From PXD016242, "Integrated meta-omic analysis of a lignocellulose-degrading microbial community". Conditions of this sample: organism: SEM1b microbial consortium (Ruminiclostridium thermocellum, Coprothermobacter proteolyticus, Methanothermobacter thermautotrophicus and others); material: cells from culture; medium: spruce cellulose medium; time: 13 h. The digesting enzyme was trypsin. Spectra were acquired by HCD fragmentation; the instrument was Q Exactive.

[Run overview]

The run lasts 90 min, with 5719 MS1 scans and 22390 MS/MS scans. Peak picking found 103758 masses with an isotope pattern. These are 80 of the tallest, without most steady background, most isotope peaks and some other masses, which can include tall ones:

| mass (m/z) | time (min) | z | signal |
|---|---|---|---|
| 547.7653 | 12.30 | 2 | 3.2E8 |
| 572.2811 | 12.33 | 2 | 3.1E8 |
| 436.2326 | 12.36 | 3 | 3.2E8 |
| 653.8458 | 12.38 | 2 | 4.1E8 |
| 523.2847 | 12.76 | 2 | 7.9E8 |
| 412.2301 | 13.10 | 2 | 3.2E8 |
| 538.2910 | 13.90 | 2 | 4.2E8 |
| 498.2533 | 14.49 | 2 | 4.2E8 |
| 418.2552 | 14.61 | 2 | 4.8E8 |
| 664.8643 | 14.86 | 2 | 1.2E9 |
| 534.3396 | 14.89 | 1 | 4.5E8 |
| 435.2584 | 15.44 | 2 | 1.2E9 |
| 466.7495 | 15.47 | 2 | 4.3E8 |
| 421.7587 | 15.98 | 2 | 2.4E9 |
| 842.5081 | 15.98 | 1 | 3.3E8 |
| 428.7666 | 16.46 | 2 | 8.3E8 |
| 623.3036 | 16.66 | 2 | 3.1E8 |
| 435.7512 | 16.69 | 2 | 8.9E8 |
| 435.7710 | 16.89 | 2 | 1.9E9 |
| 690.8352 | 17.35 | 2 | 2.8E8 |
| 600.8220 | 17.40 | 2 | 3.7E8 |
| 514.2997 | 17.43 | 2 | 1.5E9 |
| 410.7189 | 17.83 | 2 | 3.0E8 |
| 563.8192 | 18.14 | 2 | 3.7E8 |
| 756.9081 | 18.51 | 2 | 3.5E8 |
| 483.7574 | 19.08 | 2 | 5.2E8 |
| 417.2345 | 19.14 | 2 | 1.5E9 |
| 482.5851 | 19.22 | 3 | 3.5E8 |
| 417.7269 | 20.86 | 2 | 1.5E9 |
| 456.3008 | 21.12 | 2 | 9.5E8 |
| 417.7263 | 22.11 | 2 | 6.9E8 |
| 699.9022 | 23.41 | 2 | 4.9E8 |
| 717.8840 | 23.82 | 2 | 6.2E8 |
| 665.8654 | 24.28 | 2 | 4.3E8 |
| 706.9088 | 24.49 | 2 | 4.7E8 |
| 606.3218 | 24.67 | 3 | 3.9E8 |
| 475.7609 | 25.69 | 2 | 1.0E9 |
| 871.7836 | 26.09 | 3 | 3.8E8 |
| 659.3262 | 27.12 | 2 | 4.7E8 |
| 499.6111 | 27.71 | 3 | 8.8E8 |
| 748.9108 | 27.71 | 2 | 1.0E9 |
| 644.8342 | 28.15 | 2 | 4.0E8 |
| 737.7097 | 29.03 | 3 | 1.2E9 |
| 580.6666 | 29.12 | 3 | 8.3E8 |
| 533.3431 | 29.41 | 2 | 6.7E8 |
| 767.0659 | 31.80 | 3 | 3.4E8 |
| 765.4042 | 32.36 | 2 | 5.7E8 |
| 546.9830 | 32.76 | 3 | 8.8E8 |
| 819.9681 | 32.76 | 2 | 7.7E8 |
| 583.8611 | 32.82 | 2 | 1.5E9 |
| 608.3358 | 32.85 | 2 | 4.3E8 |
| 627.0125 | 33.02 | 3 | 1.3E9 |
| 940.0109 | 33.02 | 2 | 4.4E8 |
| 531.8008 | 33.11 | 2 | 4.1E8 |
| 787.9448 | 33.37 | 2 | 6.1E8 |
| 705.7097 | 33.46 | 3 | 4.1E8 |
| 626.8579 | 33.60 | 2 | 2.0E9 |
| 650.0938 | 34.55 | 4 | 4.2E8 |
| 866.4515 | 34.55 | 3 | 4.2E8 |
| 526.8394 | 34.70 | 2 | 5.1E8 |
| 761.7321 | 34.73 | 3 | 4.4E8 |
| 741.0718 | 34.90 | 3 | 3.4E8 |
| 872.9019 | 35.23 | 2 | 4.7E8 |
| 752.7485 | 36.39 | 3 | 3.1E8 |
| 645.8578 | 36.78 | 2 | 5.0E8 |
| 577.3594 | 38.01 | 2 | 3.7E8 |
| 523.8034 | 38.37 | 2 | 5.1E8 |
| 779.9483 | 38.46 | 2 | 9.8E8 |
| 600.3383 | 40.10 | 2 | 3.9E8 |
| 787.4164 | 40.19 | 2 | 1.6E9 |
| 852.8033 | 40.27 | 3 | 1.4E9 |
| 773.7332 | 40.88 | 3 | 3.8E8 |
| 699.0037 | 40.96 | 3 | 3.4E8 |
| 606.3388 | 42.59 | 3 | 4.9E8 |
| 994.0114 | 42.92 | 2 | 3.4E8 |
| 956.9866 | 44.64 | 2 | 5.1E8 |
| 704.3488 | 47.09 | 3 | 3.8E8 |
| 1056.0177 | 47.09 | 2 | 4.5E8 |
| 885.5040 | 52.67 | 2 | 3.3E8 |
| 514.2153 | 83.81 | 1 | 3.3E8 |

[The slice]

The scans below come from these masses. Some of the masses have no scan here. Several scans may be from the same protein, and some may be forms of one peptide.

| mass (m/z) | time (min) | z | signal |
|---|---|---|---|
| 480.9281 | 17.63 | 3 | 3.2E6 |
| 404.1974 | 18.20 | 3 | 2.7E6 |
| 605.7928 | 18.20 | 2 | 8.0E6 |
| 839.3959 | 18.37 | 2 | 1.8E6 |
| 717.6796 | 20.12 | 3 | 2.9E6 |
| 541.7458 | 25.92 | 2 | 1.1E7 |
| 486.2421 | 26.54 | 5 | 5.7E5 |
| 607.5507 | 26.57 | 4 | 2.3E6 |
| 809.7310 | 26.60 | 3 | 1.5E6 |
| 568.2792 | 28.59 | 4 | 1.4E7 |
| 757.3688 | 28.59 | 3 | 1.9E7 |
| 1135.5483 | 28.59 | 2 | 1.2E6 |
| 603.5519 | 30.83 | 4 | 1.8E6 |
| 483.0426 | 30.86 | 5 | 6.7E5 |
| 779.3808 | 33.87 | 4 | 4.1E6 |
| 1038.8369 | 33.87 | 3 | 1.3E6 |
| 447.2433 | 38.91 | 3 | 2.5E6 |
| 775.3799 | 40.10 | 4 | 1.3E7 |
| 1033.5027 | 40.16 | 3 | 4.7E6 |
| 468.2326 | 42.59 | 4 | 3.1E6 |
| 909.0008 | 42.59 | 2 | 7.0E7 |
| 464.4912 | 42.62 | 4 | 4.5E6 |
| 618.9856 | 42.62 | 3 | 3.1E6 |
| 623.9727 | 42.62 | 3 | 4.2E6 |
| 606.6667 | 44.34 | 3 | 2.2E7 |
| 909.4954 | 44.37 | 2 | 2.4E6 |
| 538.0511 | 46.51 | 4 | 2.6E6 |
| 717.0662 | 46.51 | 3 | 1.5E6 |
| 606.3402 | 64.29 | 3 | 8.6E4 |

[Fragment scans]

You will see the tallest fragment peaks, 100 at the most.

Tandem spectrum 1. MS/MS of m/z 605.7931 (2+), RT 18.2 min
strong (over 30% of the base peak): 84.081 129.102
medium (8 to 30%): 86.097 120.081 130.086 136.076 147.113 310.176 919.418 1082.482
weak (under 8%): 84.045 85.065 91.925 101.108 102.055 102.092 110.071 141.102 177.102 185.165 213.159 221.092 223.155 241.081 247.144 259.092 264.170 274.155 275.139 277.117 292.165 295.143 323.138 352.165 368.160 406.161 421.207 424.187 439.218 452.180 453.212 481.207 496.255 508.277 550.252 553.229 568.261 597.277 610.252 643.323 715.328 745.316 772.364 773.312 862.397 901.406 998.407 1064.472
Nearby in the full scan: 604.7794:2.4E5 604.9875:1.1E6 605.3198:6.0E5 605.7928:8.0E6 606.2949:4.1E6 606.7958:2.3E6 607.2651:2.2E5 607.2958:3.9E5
Fragment ions:
y1	147.11
y2	310.18
y3	439.22
y4	568.26
y5	715.33
y6	862.40
y7	919.42
y8	1082.48
b2	292.17
b4	496.26
b5	643.32
b6	772.36
b7	901.41
b8	1064.47
y1-H2O	129.10
y1-NH3	130.09
y3-H2O	421.21
y4-H2O	550.25
b2-H2O	274.16
b2-NH3	275.14
a1	101.11
a2	264.17
parent-NH3++	597.28
internal-GFF	352.17
internal-YGF	368.16
internal-FEE	406.16
internal-FFE	424.19
internal-GFFE	481.21
internal-FFEE	553.23
imm(E-H2O)	84.05
imm(K-NH3)	84.08
imm(E)	102.06
imm(F)	120.08
imm(Y)	136.08
Proposed peptide: KYGFFEEYK, firm
Source protein: Pyruvate flavodoxin/ferredoxin oxidoreductase domain protein (Cthe_2392, A3DI15, Acetivibrio thermocellus)

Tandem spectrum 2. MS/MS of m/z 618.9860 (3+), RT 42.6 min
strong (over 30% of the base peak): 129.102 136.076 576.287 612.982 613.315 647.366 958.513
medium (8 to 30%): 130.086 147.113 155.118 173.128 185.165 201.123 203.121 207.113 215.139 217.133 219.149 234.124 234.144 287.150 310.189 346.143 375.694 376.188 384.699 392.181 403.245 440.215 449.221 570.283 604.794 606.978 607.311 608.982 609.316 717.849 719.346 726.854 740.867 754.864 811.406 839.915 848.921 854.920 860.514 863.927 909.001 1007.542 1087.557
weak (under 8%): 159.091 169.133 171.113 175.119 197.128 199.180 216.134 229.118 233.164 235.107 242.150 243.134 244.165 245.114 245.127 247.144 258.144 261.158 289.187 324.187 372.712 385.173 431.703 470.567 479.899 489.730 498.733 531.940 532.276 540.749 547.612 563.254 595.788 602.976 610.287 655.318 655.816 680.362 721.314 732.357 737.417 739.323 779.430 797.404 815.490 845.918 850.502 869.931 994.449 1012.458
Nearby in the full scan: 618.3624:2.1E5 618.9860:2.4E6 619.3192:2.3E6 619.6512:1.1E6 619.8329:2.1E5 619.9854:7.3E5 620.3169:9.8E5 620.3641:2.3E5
Fragment ions:
y1	147.11
y2	234.14
y8++	449.22
y9	1012.46
y11++	604.79
y13++	726.85
b2	247.14
b3	403.25
b5	647.37
b5++	324.19
b6++	372.71
b8	958.51
b9++	563.25
b11++	655.32
b12++	719.35
b13++	754.86
b14++	811.41
b15++	854.92
y1-H2O	129.10
y1-NH3	130.09
y2-H2O	216.13
y4-NH3++	201.12
y8-H2O++	440.22
y9-H2O	994.45
y11-H2O++	595.79
y13-H2O++	717.85
y15-NH3++	869.93
b15-H2O++	845.92
a2	219.15
parent-H2O+++	612.98
parent-NH3+++	613.32
internal-PV-CO	169.13
internal-PV	197.13
internal-PF-CO	217.13
internal-PF	245.13
b11++ isotope	655.82
Proposed peptide: VFRPFPVDELAQALSK plus a calcium ion in place of two protons (+37.947 Da), site not determined, good
Source protein: Pyruvate flavodoxin/ferredoxin oxidoreductase domain protein (Cthe_2392, A3DI15, Acetivibrio thermocellus)

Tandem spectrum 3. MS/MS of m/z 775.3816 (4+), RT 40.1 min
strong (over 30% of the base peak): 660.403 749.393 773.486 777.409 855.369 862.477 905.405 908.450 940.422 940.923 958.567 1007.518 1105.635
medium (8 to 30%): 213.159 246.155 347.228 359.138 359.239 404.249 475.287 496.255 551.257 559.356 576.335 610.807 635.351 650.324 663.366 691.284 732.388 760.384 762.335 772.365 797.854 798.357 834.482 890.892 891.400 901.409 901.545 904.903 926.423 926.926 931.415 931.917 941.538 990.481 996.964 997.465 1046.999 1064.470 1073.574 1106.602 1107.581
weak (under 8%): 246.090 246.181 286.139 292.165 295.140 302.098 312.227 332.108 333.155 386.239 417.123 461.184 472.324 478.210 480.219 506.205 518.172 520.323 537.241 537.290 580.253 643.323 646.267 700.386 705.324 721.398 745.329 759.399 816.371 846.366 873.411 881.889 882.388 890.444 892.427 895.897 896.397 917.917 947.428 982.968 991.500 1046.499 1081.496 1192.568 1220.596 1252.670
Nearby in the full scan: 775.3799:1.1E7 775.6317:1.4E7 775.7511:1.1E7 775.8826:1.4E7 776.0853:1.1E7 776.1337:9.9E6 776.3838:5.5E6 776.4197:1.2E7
Relative to scan 1, this peptide measures about 1887.93 Da heavier. The peaks in common include scan 1's b2, b4, b5, b6, b7 and b8.
Fragment ions:
y2	246.18
y3	347.23
y4	404.25
y5	475.29
y6	576.34
y7	663.37
y8	777.41
y9	908.45
y10	1007.52
b2	292.17
b4	496.26
b5	643.32
b6	772.37
b7	901.41
b8	1064.47
b9	1192.57
b12++	762.34
b13++	797.85
b14++	855.37
b15++	904.90
b16++	940.42
b17++	996.96
b18++	1046.50
y4-H2O	386.24
y8-H2O	759.40
y8-NH3	760.38
y9-H2O	890.44
b14-H2O++	846.37
b15-H2O++	895.90
b15-NH3++	896.40
b16-H2O++	931.42
b16-NH3++	931.92
a7	873.41
internal-ADV	286.14
internal-DDA	302.10
internal-TDD	332.11
internal-DDAD	417.12
b13++ isotope	798.36
b15++ isotope	905.41
b16++ isotope	940.92
b17++ isotope	997.47
b18++ isotope	1047.00
Proposed peptide: KYGFFEEYKTDDADVAIVVMNSTAGTVK, firm
Source protein: Pyruvate flavodoxin/ferredoxin oxidoreductase domain protein (Cthe_2392, A3DI15, Acetivibrio thermocellus)
Probable co-eluting peptide: VIVAHDNIPNM[Oxidation]FGQITSLIAR (3+), giving b2 213.16, y2 246.16, b3 312.23, y3 359.24, y4 472.32, b5 520.32, y5 559.36, b6 635.35, y6 660.40, b7 749.39, y7 773.49, b8 862.48, y8 901.55, y9 958.57, b10 1073.57, y10 1105.64, y11 1252.67

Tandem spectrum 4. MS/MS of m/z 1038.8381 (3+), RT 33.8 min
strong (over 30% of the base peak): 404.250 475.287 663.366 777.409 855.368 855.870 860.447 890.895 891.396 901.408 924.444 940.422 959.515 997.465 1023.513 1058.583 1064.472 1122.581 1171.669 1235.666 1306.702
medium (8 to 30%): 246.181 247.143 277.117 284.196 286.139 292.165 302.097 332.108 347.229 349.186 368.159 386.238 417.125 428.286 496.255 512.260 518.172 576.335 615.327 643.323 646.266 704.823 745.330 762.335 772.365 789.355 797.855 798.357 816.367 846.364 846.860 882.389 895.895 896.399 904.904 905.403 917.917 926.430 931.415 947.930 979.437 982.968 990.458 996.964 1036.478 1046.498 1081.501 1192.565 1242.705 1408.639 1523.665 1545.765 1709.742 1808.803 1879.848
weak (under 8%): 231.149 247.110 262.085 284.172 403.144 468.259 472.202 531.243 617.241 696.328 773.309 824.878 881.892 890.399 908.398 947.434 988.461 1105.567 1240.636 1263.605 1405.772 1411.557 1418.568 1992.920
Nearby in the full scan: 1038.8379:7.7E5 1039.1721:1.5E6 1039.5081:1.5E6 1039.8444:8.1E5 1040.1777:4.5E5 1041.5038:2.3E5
Compared with scan 3, this peptide measures about 16.00 Da heavier. Shared peaks include scan 3's b18++, y2, y3, y4, y5, y6, y7 and y8. Moved by the same mass: scan 3's y9 to 924.44, y10 to 1023.51.
Fragment ions:
y2	246.18
y3	347.23
y4	404.25
y5	475.29
y6	576.34
y7	663.37
y8	777.41
y9	924.44
y10	1023.51
y10++	512.26
y11	1122.58
y12	1235.67
y13	1306.70
y14	1405.77
b2	292.17
b3	349.19
b4	496.26
b5	643.32
b6	772.37
b7	901.41
b8	1064.47
b9	1192.57
b11	1408.64
b11++	704.82
b12	1523.67
b12++	762.34
b13++	797.86
b14	1709.74
b14++	855.37
b15	1808.80
b15++	904.90
b16	1879.85
b16++	940.42
b17	1992.92
b17++	996.96
b18++	1046.50
y4-H2O	386.24
y9-CH4SO	860.45
y10-CH4SO	959.52
y11-CH4SO	1058.58
y12-CH4SO	1171.67
y13-CH4SO	1242.71
b14-H2O++	846.36
b14-NH3++	846.86
b15-H2O++	895.90
b16-H2O++	931.42
a4	468.26
a5	615.33
a8	1036.48
internal-VM[Oxidation]	247.11
internal-M[Oxidation]N	262.09
internal-FE	277.12
internal-VAI	284.20
internal-ADV	286.14
internal-DDA	302.10
internal-TDD	332.11
internal-YGF	368.16
internal-TDDA	403.14
internal-DDAD	417.13
b13++ isotope	798.36
b14++ isotope	855.87
b15-H2O++ isotope	896.40
b15++ isotope	905.40
b17++ isotope	997.47
Proposed peptide: KYGFFEEYKTDDADVAIVVM[Oxidation]NSTAGTVK, firm
Source protein: Pyruvate flavodoxin/ferredoxin oxidoreductase domain protein (Cthe_2392, A3DI15, Acetivibrio thermocellus)

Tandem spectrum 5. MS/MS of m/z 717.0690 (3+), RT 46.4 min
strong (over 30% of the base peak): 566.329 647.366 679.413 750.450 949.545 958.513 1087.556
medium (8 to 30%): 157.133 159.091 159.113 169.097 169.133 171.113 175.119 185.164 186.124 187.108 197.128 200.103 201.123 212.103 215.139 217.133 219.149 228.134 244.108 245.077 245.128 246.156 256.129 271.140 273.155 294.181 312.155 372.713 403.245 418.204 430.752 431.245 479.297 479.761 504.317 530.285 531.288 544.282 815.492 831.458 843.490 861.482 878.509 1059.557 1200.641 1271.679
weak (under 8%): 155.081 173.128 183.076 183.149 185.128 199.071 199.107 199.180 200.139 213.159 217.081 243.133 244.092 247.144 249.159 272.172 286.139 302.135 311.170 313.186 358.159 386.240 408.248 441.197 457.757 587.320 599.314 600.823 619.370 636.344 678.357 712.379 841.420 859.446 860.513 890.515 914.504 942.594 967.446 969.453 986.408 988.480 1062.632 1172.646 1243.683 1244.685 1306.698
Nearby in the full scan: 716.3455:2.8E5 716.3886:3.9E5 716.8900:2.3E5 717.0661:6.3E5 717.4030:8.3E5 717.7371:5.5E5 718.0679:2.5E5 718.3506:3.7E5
Compared with scan 2, the neutral mass is about 294.25 Da heavier. Recurring here: that scan's b2, b3, b5, b6++ and b8. Moved by the same mass: scan 2's y9 to 1306.70 (y11 here).
Fragment ions:
y2	294.18
y3	479.30
y4	566.33
y5	679.41
y6	750.45
y7	878.51
y8	949.55
y9	1062.63
y11	1306.70
b2	247.14
b3	403.25
b5	647.37
b6++	372.71
b7	843.49
b8	958.51
b8++	479.76
b9	1087.56
b9++	544.28
b10	1200.64
b10++	600.82
b11	1271.68
b11++	636.34
y7-NH3	861.48
y7-H2O++	430.75
y7-NH3++	431.25
a2	219.15
a5	619.37
a7	815.49
a9	1059.56
a10	1172.65
a11	1243.68
internal-LA-CO	157.13
internal-PV-CO	169.13
internal-LS-CO	173.13
internal-LA	185.13
internal-PV	197.13
internal-AQ	200.10
internal-LS	201.12
internal-EL-CO	215.14
internal-DE-CO	217.08
internal-PF-CO	217.13
internal-EL	243.13
internal-DE	245.08
internal-PF	245.13
internal-AQA	271.14
internal-SK[Carbamidomethyl]	273.16
internal-PVD	312.16
internal-LAQ	313.19
internal-DEL	358.16
internal-LSK[Carbamidomethyl]	386.24
internal-PVDE	441.20
a11 isotope	1244.69
Proposed peptide: VFRPFPVDELAQALSK[Carbamidomethyl]FK, fair or VFRPFPVDELAQALSKFK[Carbamidomethyl], speculative
Source protein: Pyruvate flavodoxin/ferredoxin oxidoreductase domain protein (Cthe_2392, A3DI15, Acetivibrio thermocellus)

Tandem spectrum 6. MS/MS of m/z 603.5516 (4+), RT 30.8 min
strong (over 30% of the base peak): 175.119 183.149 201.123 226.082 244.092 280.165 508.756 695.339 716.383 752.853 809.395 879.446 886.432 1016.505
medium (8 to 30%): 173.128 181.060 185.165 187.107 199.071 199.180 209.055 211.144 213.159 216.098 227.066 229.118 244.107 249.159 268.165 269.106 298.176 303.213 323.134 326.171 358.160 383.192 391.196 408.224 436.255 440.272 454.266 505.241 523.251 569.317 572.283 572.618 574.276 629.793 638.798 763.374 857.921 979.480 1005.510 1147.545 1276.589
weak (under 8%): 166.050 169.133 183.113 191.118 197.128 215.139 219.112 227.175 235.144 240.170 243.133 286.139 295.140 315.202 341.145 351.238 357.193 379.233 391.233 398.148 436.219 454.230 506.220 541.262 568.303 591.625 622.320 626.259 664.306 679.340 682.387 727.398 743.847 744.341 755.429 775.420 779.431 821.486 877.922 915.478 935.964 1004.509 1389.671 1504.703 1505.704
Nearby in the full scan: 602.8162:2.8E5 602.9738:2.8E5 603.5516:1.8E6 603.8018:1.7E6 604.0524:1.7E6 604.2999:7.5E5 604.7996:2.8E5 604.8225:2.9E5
Fragment ions:
y1	175.12
y2	303.21
y3	440.27
y4	569.32
y5	716.38
y6	879.45
y7	1016.51
y7++	508.76
y8	1147.55
y8++	574.28
y9	1276.59
y9++	638.80
y10	1389.67
y10++	695.34
y11	1504.70
y11++	752.85
y12++	809.40
y13++	857.92
y13+++	572.28
y14++	886.43
y15++	935.96
y16++	979.48
b2	244.09
b3	341.15
b4	454.23
b5	541.26
y9-H2O++	629.79
y11-H2O++	743.85
y11-NH3++	744.34
y14-NH3++	877.92
b2-H2O	226.08
b2-NH3	227.07
b3-H2O	323.13
b4-H2O	436.22
b5-H2O	523.25
b6-H2O	622.32
b7-H2O	679.34
b10-H2O	1004.51
a2	216.10
internal-IS-CO	173.13
internal-IS-H2O	183.11
internal-PI-CO	183.15
internal-SV	187.11
internal-IS	201.12
internal-PI	211.14
internal-LQ[Deamidated]-CO	215.14
internal-LD	229.12
internal-LQ[Deamidated]	243.13
internal-GPL	268.17
internal-MH	269.11
internal-PIS-H2O	280.17
internal-PIS	298.18
internal-PLD	326.17
internal-DLQ[Deamidated]	358.16
internal-GPLD	383.19
internal-Q[Deamidated]MH	398.15
internal-PISVG	454.27
y13+++ isotope	572.62
y11 isotope	1505.70
Proposed peptide: ENPISVGPLDLQ[Deamidated]MHYFEHKR, firm
Source protein: Pyruvate flavodoxin/ferredoxin oxidoreductase domain protein (Cthe_2392, A3DI15, Acetivibrio thermocellus)

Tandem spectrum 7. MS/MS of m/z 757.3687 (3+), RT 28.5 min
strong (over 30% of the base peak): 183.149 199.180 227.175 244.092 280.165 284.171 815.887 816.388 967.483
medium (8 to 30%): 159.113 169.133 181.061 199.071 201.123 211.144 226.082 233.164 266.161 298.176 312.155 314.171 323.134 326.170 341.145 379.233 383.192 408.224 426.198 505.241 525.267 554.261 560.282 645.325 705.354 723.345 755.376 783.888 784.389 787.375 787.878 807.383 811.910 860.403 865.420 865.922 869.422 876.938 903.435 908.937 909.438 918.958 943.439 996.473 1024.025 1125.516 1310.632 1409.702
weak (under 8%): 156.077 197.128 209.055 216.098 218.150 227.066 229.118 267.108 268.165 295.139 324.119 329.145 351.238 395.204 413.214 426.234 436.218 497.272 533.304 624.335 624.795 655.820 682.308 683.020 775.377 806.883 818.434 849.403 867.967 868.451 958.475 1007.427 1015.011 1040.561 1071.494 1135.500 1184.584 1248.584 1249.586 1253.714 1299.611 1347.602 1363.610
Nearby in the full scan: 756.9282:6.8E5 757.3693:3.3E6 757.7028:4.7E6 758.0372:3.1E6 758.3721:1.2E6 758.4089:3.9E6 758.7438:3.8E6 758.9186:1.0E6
Relative to scan 6, the neutral mass is about 141.09 Da lighter. Shared peaks include scan 6's b2 and b3. Shifted by that mass, divided by the ion's charge: that scan's y9 to 1135.50 (y8 here), y10 to 1248.58 (y9 here), y10++ to 624.80 (y9++ here), y11 to 1363.61 (y10 here), y11++ to 682.31 (y10++ here).
Fragment ions:
y2	284.17
y3	413.21
y4	560.28
y5	723.35
y6	860.40
y8	1135.50
y9	1248.58
y9++	624.80
y10	1363.61
y10++	682.31
y12++	787.38
y13++	815.89
y14++	865.42
y15++	908.94
b2	244.09
b3	341.15
y2-H2O	266.16
y3-H2O	395.20
y7-CH4SO	943.44
y8-CH4SO	1071.49
y9-CH4SO	1184.58
y10-CH4SO	1299.61
y12-CH4SO++	755.38
y13-CH4SO++	783.89
y13-H2O++	806.88
y15-CH4SO++	876.94
b2-H2O	226.08
b2-NH3	227.07
b3-H2O	323.13
b3-NH3	324.12
b4-H2O	436.22
a2	216.10
internal-GPL	268.17
internal-PIS-H2O	280.17
internal-PIS	298.18
internal-PLD	326.17
internal-GPLD	383.19
y13-CH4SO++ isotope	784.39
y12++ isotope	787.88
y13-H2O++ isotope	807.38
y13++ isotope	816.39
y14++ isotope	865.92
y15++ isotope	909.44
y9 isotope	1249.59
Proposed peptide: ENPISVGPLDLQM[Oxidation]HYFEHK, firm
Source protein: Pyruvate flavodoxin/ferredoxin oxidoreductase domain protein (Cthe_2392, A3DI15, Acetivibrio thermocellus)

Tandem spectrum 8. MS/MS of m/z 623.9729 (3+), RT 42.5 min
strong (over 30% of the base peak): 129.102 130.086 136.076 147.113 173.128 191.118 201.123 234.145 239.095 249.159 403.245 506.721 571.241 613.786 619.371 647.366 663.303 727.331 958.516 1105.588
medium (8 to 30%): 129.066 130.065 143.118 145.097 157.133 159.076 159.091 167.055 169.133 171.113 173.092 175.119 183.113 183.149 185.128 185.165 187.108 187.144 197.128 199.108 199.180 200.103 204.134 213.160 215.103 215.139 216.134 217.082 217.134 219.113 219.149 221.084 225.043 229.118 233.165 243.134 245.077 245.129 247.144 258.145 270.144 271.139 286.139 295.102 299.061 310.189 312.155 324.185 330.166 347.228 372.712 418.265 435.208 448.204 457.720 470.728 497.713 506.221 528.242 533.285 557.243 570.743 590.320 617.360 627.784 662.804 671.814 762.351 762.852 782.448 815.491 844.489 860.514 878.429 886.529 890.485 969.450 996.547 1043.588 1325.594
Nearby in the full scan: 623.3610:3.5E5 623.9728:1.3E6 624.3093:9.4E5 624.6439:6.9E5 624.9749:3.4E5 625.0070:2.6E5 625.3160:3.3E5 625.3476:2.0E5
Relative to scan 2, this peptide measures about 14.96 Da heavier. The peaks in common include scan 2's b2, b3, b5, b5++, b6++, b8, y1 and y2. Moved by the same mass, divided by the ion's charge: scan 2's b9++ to 570.74, b11++ to 662.80, b13++ to 762.35.
Fragment ions:
y1	147.11
y2	234.15
y3	347.23
y4	418.27
y6	617.36
b2	247.14
b3	403.25
b5	647.37
b5++	324.19
b6++	372.71
b8	958.52
b9++	570.74
b11++	662.80
b13++	762.35
y1-H2O	129.10
y1-NH3	130.09
y2-H2O	216.13
y4-NH3++	201.12
a2	219.15
a5	619.37
internal-AQA	271.14
internal-PVD	312.16
Proposed peptide: VFRPFPVDELAQALSK with an iron(III) ion in place of three protons (+52.911 Da); the site is not settled, good
Source protein: Pyruvate flavodoxin/ferredoxin oxidoreductase domain protein (Cthe_2392, A3DI15, Acetivibrio thermocellus)

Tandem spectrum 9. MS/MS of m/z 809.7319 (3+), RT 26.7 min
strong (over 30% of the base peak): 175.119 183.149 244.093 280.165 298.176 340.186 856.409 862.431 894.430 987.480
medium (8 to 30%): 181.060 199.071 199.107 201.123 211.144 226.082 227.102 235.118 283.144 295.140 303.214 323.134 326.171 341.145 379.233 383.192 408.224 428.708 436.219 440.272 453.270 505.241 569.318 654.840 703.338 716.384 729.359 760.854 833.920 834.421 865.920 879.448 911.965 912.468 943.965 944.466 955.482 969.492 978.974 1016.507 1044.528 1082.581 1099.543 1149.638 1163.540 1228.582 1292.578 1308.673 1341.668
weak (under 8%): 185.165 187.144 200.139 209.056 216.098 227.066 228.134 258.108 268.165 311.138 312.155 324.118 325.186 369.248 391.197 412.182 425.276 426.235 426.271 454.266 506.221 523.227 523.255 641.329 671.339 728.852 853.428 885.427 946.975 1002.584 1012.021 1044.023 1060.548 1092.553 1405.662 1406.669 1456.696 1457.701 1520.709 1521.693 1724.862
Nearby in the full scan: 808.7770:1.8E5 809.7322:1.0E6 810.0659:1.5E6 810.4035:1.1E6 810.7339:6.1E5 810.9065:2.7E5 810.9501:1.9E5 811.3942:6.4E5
Relative to scan 6, this peptide measures about 16.00 Da heavier. The peaks in common include scan 6's b3, y1, y2, y3, y4, y5, y6 and y7. Shifted by that mass, divided by the ion's charge: that scan's y8 to 1163.54, y9 to 1292.58, y10 to 1405.66, y10++ to 703.34, y11++ to 760.85.
Fragment ions:
y1	175.12
y2	303.21
y3	440.27
y4	569.32
y5	716.38
y6	879.45
y7	1016.51
y8	1163.54
y9	1292.58
y10	1405.66
y10++	703.34
y11++	760.85
y13++	865.92
y14++	894.43
y15++	943.97
y16++	987.48
y17++	1044.02
y18++	1092.55
b2	244.09
b3	341.15
b15++	856.41
y8-CH4SO	1099.54
y9-CH4SO	1228.58
y10-CH4SO	1341.67
y10-CH4SO++	671.34
y11-CH4SO	1456.70
y11-CH4SO++	728.85
y13-CH4SO++	833.92
y14-CH4SO++	862.43
y14-H2O++	885.43
y15-CH4SO++	911.97
y16-CH4SO++	955.48
y16-NH3++	978.97
y17-CH4SO++	1012.02
y18-CH4SO++	1060.55
b2-H2O	226.08
b2-NH3	227.07
b3-H2O	323.13
b3-NH3	324.12
b4-H2O	436.22
b5-H2O	523.26
a2	216.10
internal-PI-CO	183.15
internal-IS	201.12
internal-PI	211.14
internal-GPL	268.17
internal-PIS-H2O	280.17
internal-YF-CO	283.14
internal-PIS	298.18
internal-YF	311.14
internal-NPI	325.19
internal-PLD	326.17
internal-GPLD	383.19
internal-PISVG	454.27
y11-CH4SO++ isotope	729.36
y13-CH4SO++ isotope	834.42
y15-CH4SO++ isotope	912.47
y15++ isotope	944.47
y17++ isotope	1044.53
y10 isotope	1406.67
y11-CH4SO isotope	1457.70
Proposed peptide: ENPISVGPLDLQ[Deamidated]M[Oxidation]HYFEHKR, firm
Source protein: Pyruvate flavodoxin/ferredoxin oxidoreductase domain protein (Cthe_2392, A3DI15, Acetivibrio thermocellus)

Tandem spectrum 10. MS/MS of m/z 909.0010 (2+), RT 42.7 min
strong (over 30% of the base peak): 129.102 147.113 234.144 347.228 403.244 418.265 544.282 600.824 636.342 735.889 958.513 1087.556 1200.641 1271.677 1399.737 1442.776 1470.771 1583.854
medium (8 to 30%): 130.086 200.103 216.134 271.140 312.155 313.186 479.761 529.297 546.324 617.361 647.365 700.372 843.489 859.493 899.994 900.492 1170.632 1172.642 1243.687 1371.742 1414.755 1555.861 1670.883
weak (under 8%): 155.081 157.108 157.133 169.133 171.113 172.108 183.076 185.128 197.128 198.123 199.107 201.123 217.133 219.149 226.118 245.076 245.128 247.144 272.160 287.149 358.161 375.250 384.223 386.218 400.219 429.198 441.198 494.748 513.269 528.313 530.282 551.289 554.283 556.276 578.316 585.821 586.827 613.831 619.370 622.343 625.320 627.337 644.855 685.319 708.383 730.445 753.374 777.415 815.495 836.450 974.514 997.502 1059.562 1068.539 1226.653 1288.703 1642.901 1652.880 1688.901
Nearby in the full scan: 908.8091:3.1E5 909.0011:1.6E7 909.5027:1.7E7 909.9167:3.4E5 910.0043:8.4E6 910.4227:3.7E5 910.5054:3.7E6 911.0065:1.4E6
Against scan 2, the neutral mass is about 37.95 Da lighter. The peaks in common include scan 2's b2, b3, b5, b8, y1 and y2. Moved by the same mass, divided by the ion's charge: that scan's b9++ to 544.28, b11++ to 636.34, b12++ to 700.37, b13++ to 735.89, y9 to 974.51.
Fragment ions:
y1	147.11
y2	234.14
y3	347.23
y4	418.27
y5	546.32
y6	617.36
y7	730.45
y8	859.49
y9	974.51
y11	1170.63
y11++	585.82
y13	1414.76
b2	247.14
b3	403.24
b5	647.37
b7	843.49
b8	958.51
b8++	479.76
b9	1087.56
b9++	544.28
b10	1200.64
b10++	600.82
b11	1271.68
b11++	636.34
b12	1399.74
b12++	700.37
b13	1470.77
b13++	735.89
b14	1583.85
b15	1670.88
y1-H2O	129.10
y1-NH3	130.09
y2-H2O	216.13
y5-H2O	528.31
y5-NH3	529.30
y14-NH3++	777.42
b3-NH3	386.22
b11-H2O++	627.34
b15-H2O	1652.88
a2	219.15
a3	375.25
a5	619.37
a7	815.50
a9	1059.56
a10	1172.64
a11	1243.69
a12	1371.74
a13	1442.78
a14	1555.86
a15	1642.90
parent-H2O++	899.99
parent-NH3++	900.49
internal-LA-CO	157.13
internal-PV-CO	169.13
internal-AQ-CO	172.11
internal-LA	185.13
internal-PV	197.13
internal-AQ	200.10
internal-LS	201.12
internal-PF-CO	217.13
internal-DE	245.08
internal-PF	245.13
internal-AQA	271.14
internal-ALS	272.16
internal-PVD	312.16
internal-LAQ	313.19
internal-DEL	358.16
internal-LAQA	384.22
internal-QALS	400.22
internal-DELA	429.20
internal-PVDE	441.20
internal-PVDEL	554.28
internal-PFPVD	556.28
internal-PVDELA	625.32
internal-PFPVDE	685.32
Proposed peptide: VFRPFPVDELAQALSK, firm
Source protein: Pyruvate flavodoxin/ferredoxin oxidoreductase domain protein (Cthe_2392, A3DI15, Acetivibrio thermocellus)

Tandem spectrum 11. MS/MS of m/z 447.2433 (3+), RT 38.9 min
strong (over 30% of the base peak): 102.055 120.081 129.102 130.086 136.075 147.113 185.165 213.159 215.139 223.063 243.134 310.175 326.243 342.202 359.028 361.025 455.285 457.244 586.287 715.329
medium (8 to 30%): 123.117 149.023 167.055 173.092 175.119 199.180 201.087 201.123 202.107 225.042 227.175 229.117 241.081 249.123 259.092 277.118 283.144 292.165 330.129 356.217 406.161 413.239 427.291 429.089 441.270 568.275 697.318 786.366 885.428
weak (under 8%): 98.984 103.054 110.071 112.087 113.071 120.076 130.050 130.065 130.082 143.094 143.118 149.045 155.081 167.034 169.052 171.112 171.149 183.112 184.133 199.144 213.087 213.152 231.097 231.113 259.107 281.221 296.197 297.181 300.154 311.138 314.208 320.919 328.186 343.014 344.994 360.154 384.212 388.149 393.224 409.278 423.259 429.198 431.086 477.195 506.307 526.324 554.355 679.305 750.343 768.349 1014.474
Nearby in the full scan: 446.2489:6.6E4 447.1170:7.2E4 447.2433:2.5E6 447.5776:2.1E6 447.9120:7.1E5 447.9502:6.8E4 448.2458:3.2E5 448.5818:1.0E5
Fragment ions:
y1	147.11
y2	310.18
y3	457.24
y4	586.29
y5	715.33
y6	786.37
y7	885.43
y8	1014.47
b2	213.16
b3	326.24
b4	455.29
b5	554.36
y1-H2O	129.10
y1-NH3	130.09
y2-H2O	292.17
y4-H2O	568.28
y5-H2O	697.32
y6-H2O	768.35
a2	185.17
a4	427.29
internal-VA-CO	143.12
internal-VA	171.11
internal-AE-CO	173.09
internal-IL-CO	199.18
internal-AE	201.09
internal-EV-CO	201.12
internal-LE-CO	215.14
internal-IL	227.18
internal-EV	229.12
internal-EE-CO	231.10
internal-EE-H2O	241.08
internal-LE	243.13
internal-EF-CO	249.12
internal-EE	259.09
internal-EF-H2O	259.11
internal-EF	277.12
internal-FY-CO	283.14
internal-EVA	300.15
internal-FY	311.14
internal-AEE	330.13
internal-LEV	342.20
internal-ILE	356.22
internal-EEF-H2O	388.15
internal-EEF	406.16
internal-LEVA	413.24
internal-EVAE	429.20
internal-AEEF	477.20
imm(E)	102.06
imm(F)	120.08
imm(Y)	136.08
Proposed peptide: VILEVAEEFYK, firm
Source protein: Pyruvate flavodoxin/ferredoxin oxidoreductase domain protein (Cthe_2392, A3DI15, Acetivibrio thermocellus)

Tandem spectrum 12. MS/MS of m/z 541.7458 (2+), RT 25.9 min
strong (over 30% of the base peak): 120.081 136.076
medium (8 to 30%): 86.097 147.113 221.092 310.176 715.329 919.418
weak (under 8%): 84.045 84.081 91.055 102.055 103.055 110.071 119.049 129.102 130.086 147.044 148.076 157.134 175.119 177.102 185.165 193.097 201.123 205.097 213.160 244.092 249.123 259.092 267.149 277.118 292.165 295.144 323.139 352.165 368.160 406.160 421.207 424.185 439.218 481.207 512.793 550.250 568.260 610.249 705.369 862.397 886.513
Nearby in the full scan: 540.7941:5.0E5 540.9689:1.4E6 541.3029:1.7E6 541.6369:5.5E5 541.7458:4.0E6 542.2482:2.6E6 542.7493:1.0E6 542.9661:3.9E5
Against scan 1, the neutral mass is about 128.09 Da lighter. Recurring here: scan 1's y1, y2, y3, y4, y5, y6 and y7. Moved by the same mass: that scan's b4 to 368.16 (b3 here).
Fragment ions:
y1	147.11
y2	310.18
y3	439.22
y4	568.26
y5	715.33
y6	862.40
y7	919.42
b2	221.09
b3	368.16
y1-H2O	129.10
y1-NH3	130.09
y2-H2O	292.17
y3-H2O	421.21
y4-H2O	550.25
a2	193.10
internal-GF-CO	177.10
internal-GF	205.10
internal-FE-CO	249.12
internal-EE	259.09
internal-FF-CO	267.15
internal-FE	277.12
internal-FF	295.14
internal-GFF	352.17
internal-FEE	406.16
internal-FFE	424.19
internal-GFFE	481.21
imm(E-H2O)	84.05
imm(K-NH3)	84.08
imm(E)	102.06
imm(F)	120.08
imm(Y)	136.08
Proposed peptide: YGFFEEYK, firm
Source protein: Pyruvate flavodoxin/ferredoxin oxidoreductase domain protein (Cthe_2392, A3DI15, Acetivibrio thermocellus)

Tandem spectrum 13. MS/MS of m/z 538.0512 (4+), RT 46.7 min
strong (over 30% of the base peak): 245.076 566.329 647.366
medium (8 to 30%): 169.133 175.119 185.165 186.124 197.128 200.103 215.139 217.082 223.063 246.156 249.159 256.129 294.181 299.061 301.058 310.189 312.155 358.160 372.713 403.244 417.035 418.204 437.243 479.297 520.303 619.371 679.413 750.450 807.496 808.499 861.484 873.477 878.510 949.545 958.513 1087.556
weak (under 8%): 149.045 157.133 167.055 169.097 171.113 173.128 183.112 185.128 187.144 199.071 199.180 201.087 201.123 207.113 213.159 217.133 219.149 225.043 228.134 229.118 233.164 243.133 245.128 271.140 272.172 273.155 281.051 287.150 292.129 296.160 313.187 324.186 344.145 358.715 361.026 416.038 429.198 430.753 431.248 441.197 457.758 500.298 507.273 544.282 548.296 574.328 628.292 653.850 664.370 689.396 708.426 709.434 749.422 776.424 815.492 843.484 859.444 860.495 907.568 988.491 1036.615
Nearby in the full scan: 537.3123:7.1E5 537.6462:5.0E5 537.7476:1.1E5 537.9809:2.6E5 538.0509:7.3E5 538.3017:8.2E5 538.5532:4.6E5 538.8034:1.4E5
Relative to scan 10, this peptide measures about 332.19 Da heavier. Shared peaks include that scan's b3, b5, b7, b8, b9 and b9++. Shifted by that mass: that scan's y1 to 479.30 (y3 here), y2 to 566.33 (y4 here), y3 to 679.41 (y5 here), y4 to 750.45 (y6 here), y5 to 878.51 (y7 here).
Fragment ions:
y2	294.18
y3	479.30
y4	566.33
y5	679.41
y6	750.45
y7	878.51
y8	949.55
y11++	653.85
b3	403.24
b4	500.30
b5	647.37
b5++	324.19
b6++	372.71
b7	843.48
b8	958.51
b9	1087.56
b9++	544.28
y7-H2O	860.50
y7-NH3	861.48
y7-H2O++	430.75
y7-NH3++	431.25
a2	219.15
a5	619.37
a7	815.49
internal-AQA	271.14
internal-PVD	312.16
internal-LAQ	313.19
internal-VDE	344.15
internal-DEL	358.16
internal-DELA	429.20
internal-PVDE	441.20
internal-FRPF	548.30
Proposed peptide: VFRPFPVDELAQALSK[Carbamidomethyl]FK, good
Source protein: Pyruvate flavodoxin/ferredoxin oxidoreductase domain protein (Cthe_2392, A3DI15, Acetivibrio thermocellus)

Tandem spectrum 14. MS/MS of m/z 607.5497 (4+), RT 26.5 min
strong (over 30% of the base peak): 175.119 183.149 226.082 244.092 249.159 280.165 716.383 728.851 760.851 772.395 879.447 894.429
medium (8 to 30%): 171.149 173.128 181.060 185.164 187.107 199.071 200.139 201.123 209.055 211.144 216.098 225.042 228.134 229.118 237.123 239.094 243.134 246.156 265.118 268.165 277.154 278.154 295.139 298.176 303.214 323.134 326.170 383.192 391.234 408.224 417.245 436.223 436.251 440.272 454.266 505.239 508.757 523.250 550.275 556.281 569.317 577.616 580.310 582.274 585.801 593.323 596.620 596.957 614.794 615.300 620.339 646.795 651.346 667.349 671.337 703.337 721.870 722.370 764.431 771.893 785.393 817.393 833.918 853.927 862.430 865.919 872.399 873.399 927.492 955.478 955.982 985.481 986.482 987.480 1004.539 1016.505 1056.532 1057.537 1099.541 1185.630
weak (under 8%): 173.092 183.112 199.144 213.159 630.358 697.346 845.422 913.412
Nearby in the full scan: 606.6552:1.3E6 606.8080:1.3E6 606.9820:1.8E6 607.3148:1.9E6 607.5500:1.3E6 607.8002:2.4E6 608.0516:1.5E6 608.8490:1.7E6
The same neutral mass as scan 9, at another charge and at about the same time. Recurring here: that scan's y5, y6, y7, y10++, y11++, y13++, y14++ and y16++.
Fragment ions:
y1	175.12
y2	303.21
y3	440.27
y4	569.32
y5	716.38
y6	879.45
y7	1016.51
y7++	508.76
y8++	582.27
y9++	646.80
y10++	703.34
y11++	760.85
y12++	817.39
y13++	865.92
y13+++	577.62
y14++	894.43
y14+++	596.62
y16++	987.48
b2	244.09
b7	697.35
y8-CH4SO	1099.54
y8-CH4SO++	550.28
y9-CH4SO++	614.79
y10-CH4SO++	671.34
y11-CH4SO++	728.85
y12-CH4SO++	785.39
y13-CH4SO++	833.92
y14-CH4SO++	862.43
y16-CH4SO++	955.48
b2-H2O	226.08
b3-H2O	323.13
b4-H2O	436.22
b5-H2O	523.25
a2	216.10
internal-GPL	268.17
internal-PIS-H2O	280.17
internal-PIS	298.18
internal-PLD	326.17
internal-GPLD	383.19
internal-PISVG	454.27
y14+++ isotope	596.96
y9-CH4SO++ isotope	615.30
y16-CH4SO++ isotope	955.98
Proposed peptide: ENPISVGPLDLQ[Deamidated]M[Oxidation]HYFEHKR, firm
Source protein: Pyruvate flavodoxin/ferredoxin oxidoreductase domain protein (Cthe_2392, A3DI15, Acetivibrio thermocellus)

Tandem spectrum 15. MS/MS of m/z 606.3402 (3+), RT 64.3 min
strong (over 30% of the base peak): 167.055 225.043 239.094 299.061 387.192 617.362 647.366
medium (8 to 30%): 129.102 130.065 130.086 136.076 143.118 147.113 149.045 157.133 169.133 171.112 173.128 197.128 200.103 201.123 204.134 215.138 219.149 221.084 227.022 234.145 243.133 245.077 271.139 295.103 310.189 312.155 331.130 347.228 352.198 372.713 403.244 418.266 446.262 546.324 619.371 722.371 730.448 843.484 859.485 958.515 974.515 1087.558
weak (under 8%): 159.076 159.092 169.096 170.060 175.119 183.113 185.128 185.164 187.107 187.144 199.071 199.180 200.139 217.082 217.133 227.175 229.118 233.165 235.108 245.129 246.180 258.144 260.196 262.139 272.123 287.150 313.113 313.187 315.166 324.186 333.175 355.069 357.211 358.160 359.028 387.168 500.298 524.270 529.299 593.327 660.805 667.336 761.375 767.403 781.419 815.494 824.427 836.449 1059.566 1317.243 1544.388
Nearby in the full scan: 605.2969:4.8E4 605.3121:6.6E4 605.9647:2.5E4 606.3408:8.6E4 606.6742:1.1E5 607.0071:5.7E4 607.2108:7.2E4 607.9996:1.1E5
The same neutral mass as scan 10, at another charge, but 22 min later. The peaks in common include that scan's y2, y3, y4, y5, y6, y7, y8 and y9.
Fragment ions:
y1	147.11
y2	234.15
y3	347.23
y4	418.27
y5	546.32
y6	617.36
y7	730.45
y8	859.49
y9	974.52
b3	403.24
b4	500.30
b5	647.37
b5++	324.19
b6++	372.71
b7	843.48
b8	958.52
b9	1087.56
y1-H2O	129.10
y1-NH3	130.09
y4-NH3++	201.12
y5-NH3	529.30
y7-NH3++	357.21
a2	219.15
a5	619.37
a7	815.49
a9	1059.57
internal-AQA	271.14
internal-PVD	312.16
internal-LAQ	313.19
internal-DEL	358.16
Proposed peptide: VFRPFPVDELAQALSK, firm
Source protein: Pyruvate flavodoxin/ferredoxin oxidoreductase domain protein (Cthe_2392, A3DI15, Acetivibrio thermocellus)

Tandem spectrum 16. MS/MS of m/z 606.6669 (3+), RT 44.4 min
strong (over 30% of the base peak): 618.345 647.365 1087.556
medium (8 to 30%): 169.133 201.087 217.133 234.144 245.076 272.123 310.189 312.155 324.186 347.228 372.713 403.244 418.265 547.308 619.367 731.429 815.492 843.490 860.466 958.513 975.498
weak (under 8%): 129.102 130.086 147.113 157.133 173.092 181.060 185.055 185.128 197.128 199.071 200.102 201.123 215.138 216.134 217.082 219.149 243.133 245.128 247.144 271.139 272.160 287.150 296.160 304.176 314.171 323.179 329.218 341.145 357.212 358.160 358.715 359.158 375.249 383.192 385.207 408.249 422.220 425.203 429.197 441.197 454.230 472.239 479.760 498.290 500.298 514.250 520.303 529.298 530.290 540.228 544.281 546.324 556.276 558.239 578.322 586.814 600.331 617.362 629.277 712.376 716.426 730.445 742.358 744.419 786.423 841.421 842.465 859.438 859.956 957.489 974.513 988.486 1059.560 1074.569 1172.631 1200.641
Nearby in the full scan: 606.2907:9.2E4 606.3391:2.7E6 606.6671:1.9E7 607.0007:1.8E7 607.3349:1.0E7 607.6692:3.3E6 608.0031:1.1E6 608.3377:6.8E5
Relative to scan 15, this peptide measures about 0.98 Da heavier. Shared peaks include scan 15's b6++, b7, b8, b9, y1, y2, y3 and y4. Moved by the same mass: scan 15's y5 to 547.31, y6 to 618.35, y7 to 731.43, y8 to 860.47, y9 to 975.50.
Fragment ions:
y1	147.11
y2	234.14
y3	347.23
y4	418.27
y5	547.31
y6	618.35
y7	731.43
y8	860.47
y9	975.50
y10	1074.57
y14++	786.42
y15++	859.96
b2	247.14
b3	403.24
b4	500.30
b5	647.37
b5++	324.19
b6	744.42
b6++	372.71
b7	843.49
b8	958.51
b8++	479.76
b9	1087.56
b9++	544.28
b10	1200.64
y1-H2O	129.10
y1-NH3	130.09
y2-H2O	216.13
y3-H2O	329.22
y4-NH3++	201.12
y5-H2O	529.30
y6-H2O	600.33
y7-H2O++	357.21
y8-H2O	842.47
y9-H2O	957.49
a2	219.15
a3	375.25
a5	619.37
a6	716.43
a7	815.49
a9	1059.56
internal-LA-CO	157.13
internal-PV-CO	169.13
internal-AQ[Deamidated]-CO	173.09
internal-LA	185.13
internal-PV	197.13
internal-AQ[Deamidated]	201.09
internal-EL-CO	215.14
internal-DE-CO	217.08
internal-PF-CO	217.13
internal-EL	243.13
internal-DE	245.08
internal-PF	245.13
internal-AQ[Deamidated]A	272.12
internal-ALS	272.16
internal-ELA-H2O	296.16
internal-FR	304.18
internal-PVD	312.16
internal-ELA	314.17
internal-DEL	358.16
internal-LAQ[Deamidated]A	385.21
internal-DELA	429.20
internal-PVDE	441.20
internal-PFPVD	556.28
Proposed peptide: VFRPFPVDELAQ[Deamidated]ALSK, firm
Source protein: Pyruvate flavodoxin/ferredoxin oxidoreductase domain protein (Cthe_2392, A3DI15, Acetivibrio thermocellus)

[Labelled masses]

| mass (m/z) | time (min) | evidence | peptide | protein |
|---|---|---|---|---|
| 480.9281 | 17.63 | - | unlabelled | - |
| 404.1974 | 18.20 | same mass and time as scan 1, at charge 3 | KYGFFEEYK | Pyruvate flavodoxin/ferredoxin oxidoreductase domain protein (A3DI15) |
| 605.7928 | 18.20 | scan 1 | KYGFFEEYK | Pyruvate flavodoxin/ferredoxin oxidoreductase domain protein (A3DI15) |
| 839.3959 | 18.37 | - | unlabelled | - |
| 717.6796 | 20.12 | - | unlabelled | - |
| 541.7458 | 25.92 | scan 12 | YGFFEEYK | Pyruvate flavodoxin/ferredoxin oxidoreductase domain protein (A3DI15) |
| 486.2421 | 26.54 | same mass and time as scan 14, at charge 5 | ENPISVGPLDLQ[Deamidated]M[Oxidation]HYFEHKR | Pyruvate flavodoxin/ferredoxin oxidoreductase domain protein (A3DI15) |
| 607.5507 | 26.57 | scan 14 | ENPISVGPLDLQ[Deamidated]M[Oxidation]HYFEHKR | Pyruvate flavodoxin/ferredoxin oxidoreductase domain protein (A3DI15) |
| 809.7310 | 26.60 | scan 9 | ENPISVGPLDLQ[Deamidated]M[Oxidation]HYFEHKR | Pyruvate flavodoxin/ferredoxin oxidoreductase domain protein (A3DI15) |
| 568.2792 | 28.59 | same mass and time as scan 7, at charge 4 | ENPISVGPLDLQM[Oxidation]HYFEHK | Pyruvate flavodoxin/ferredoxin oxidoreductase domain protein (A3DI15) |
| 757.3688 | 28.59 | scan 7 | ENPISVGPLDLQM[Oxidation]HYFEHK | Pyruvate flavodoxin/ferredoxin oxidoreductase domain protein (A3DI15) |
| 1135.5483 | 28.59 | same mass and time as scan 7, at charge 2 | ENPISVGPLDLQM[Oxidation]HYFEHK | Pyruvate flavodoxin/ferredoxin oxidoreductase domain protein (A3DI15) |
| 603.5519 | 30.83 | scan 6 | ENPISVGPLDLQ[Deamidated]MHYFEHKR | Pyruvate flavodoxin/ferredoxin oxidoreductase domain protein (A3DI15) |
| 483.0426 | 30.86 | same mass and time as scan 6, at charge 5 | ENPISVGPLDLQ[Deamidated]MHYFEHKR | Pyruvate flavodoxin/ferredoxin oxidoreductase domain protein (A3DI15) |
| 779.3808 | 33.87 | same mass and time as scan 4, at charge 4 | KYGFFEEYKTDDADVAIVVM[Oxidation]NSTAGTVK | Pyruvate flavodoxin/ferredoxin oxidoreductase domain protein (A3DI15) |
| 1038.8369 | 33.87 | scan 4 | KYGFFEEYKTDDADVAIVVM[Oxidation]NSTAGTVK | Pyruvate flavodoxin/ferredoxin oxidoreductase domain protein (A3DI15) |
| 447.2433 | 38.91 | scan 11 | VILEVAEEFYK | Pyruvate flavodoxin/ferredoxin oxidoreductase domain protein (A3DI15) |
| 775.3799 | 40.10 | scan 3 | KYGFFEEYKTDDADVAIVVMNSTAGTVK | Pyruvate flavodoxin/ferredoxin oxidoreductase domain protein (A3DI15) |
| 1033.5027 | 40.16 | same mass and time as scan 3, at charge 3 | KYGFFEEYKTDDADVAIVVMNSTAGTVK | Pyruvate flavodoxin/ferredoxin oxidoreductase domain protein (A3DI15) |
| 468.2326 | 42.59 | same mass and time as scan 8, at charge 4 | VFRPFPVDELAQALSK, carrying an iron(III) ion in place of three protons (+52.911 Da) at an undetermined site | Pyruvate flavodoxin/ferredoxin oxidoreductase domain protein (A3DI15) |
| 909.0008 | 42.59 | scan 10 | VFRPFPVDELAQALSK | Pyruvate flavodoxin/ferredoxin oxidoreductase domain protein (A3DI15) |
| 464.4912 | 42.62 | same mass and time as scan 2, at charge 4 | VFRPFPVDELAQALSK with a calcium ion in place of two protons (+37.947 Da) (unlocalised) | Pyruvate flavodoxin/ferredoxin oxidoreductase domain protein (A3DI15) |
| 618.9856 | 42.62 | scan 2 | VFRPFPVDELAQALSK with a calcium ion in place of two protons (+37.947 Da); the site is not settled | Pyruvate flavodoxin/ferredoxin oxidoreductase domain protein (A3DI15) |
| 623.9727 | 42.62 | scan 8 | VFRPFPVDELAQALSK, carrying an iron(III) ion in place of three protons (+52.911 Da) at an undetermined site | Pyruvate flavodoxin/ferredoxin oxidoreductase domain protein (A3DI15) |
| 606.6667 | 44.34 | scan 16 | VFRPFPVDELAQ[Deamidated]ALSK | Pyruvate flavodoxin/ferredoxin oxidoreductase domain protein (A3DI15) |
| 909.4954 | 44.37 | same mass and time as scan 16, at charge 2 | VFRPFPVDELAQ[Deamidated]ALSK | Pyruvate flavodoxin/ferredoxin oxidoreductase domain protein (A3DI15) |
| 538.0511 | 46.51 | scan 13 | VFRPFPVDELAQALSK[Carbamidomethyl]FK | Pyruvate flavodoxin/ferredoxin oxidoreductase domain protein (A3DI15) |
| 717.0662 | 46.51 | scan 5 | VFRPFPVDELAQALSK[Carbamidomethyl]FK (site uncertain) | Pyruvate flavodoxin/ferredoxin oxidoreductase domain protein (A3DI15) |
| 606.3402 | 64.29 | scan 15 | VFRPFPVDELAQALSK | Pyruvate flavodoxin/ferredoxin oxidoreductase domain protein (A3DI15) |

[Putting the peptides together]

- Scans 1, 2, 3, 4, 5, 6, 7, 8, 9, 10, 11, 12, 13, 14, 15 and 16: 8 peptides of Pyruvate flavodoxin/ferredoxin oxidoreductase domain protein (Cthe_2392, A3DI15, Acetivibrio thermocellus). These scans cover residues 204-223, 235-245, 250-277 and 297-314 of its 394 residues.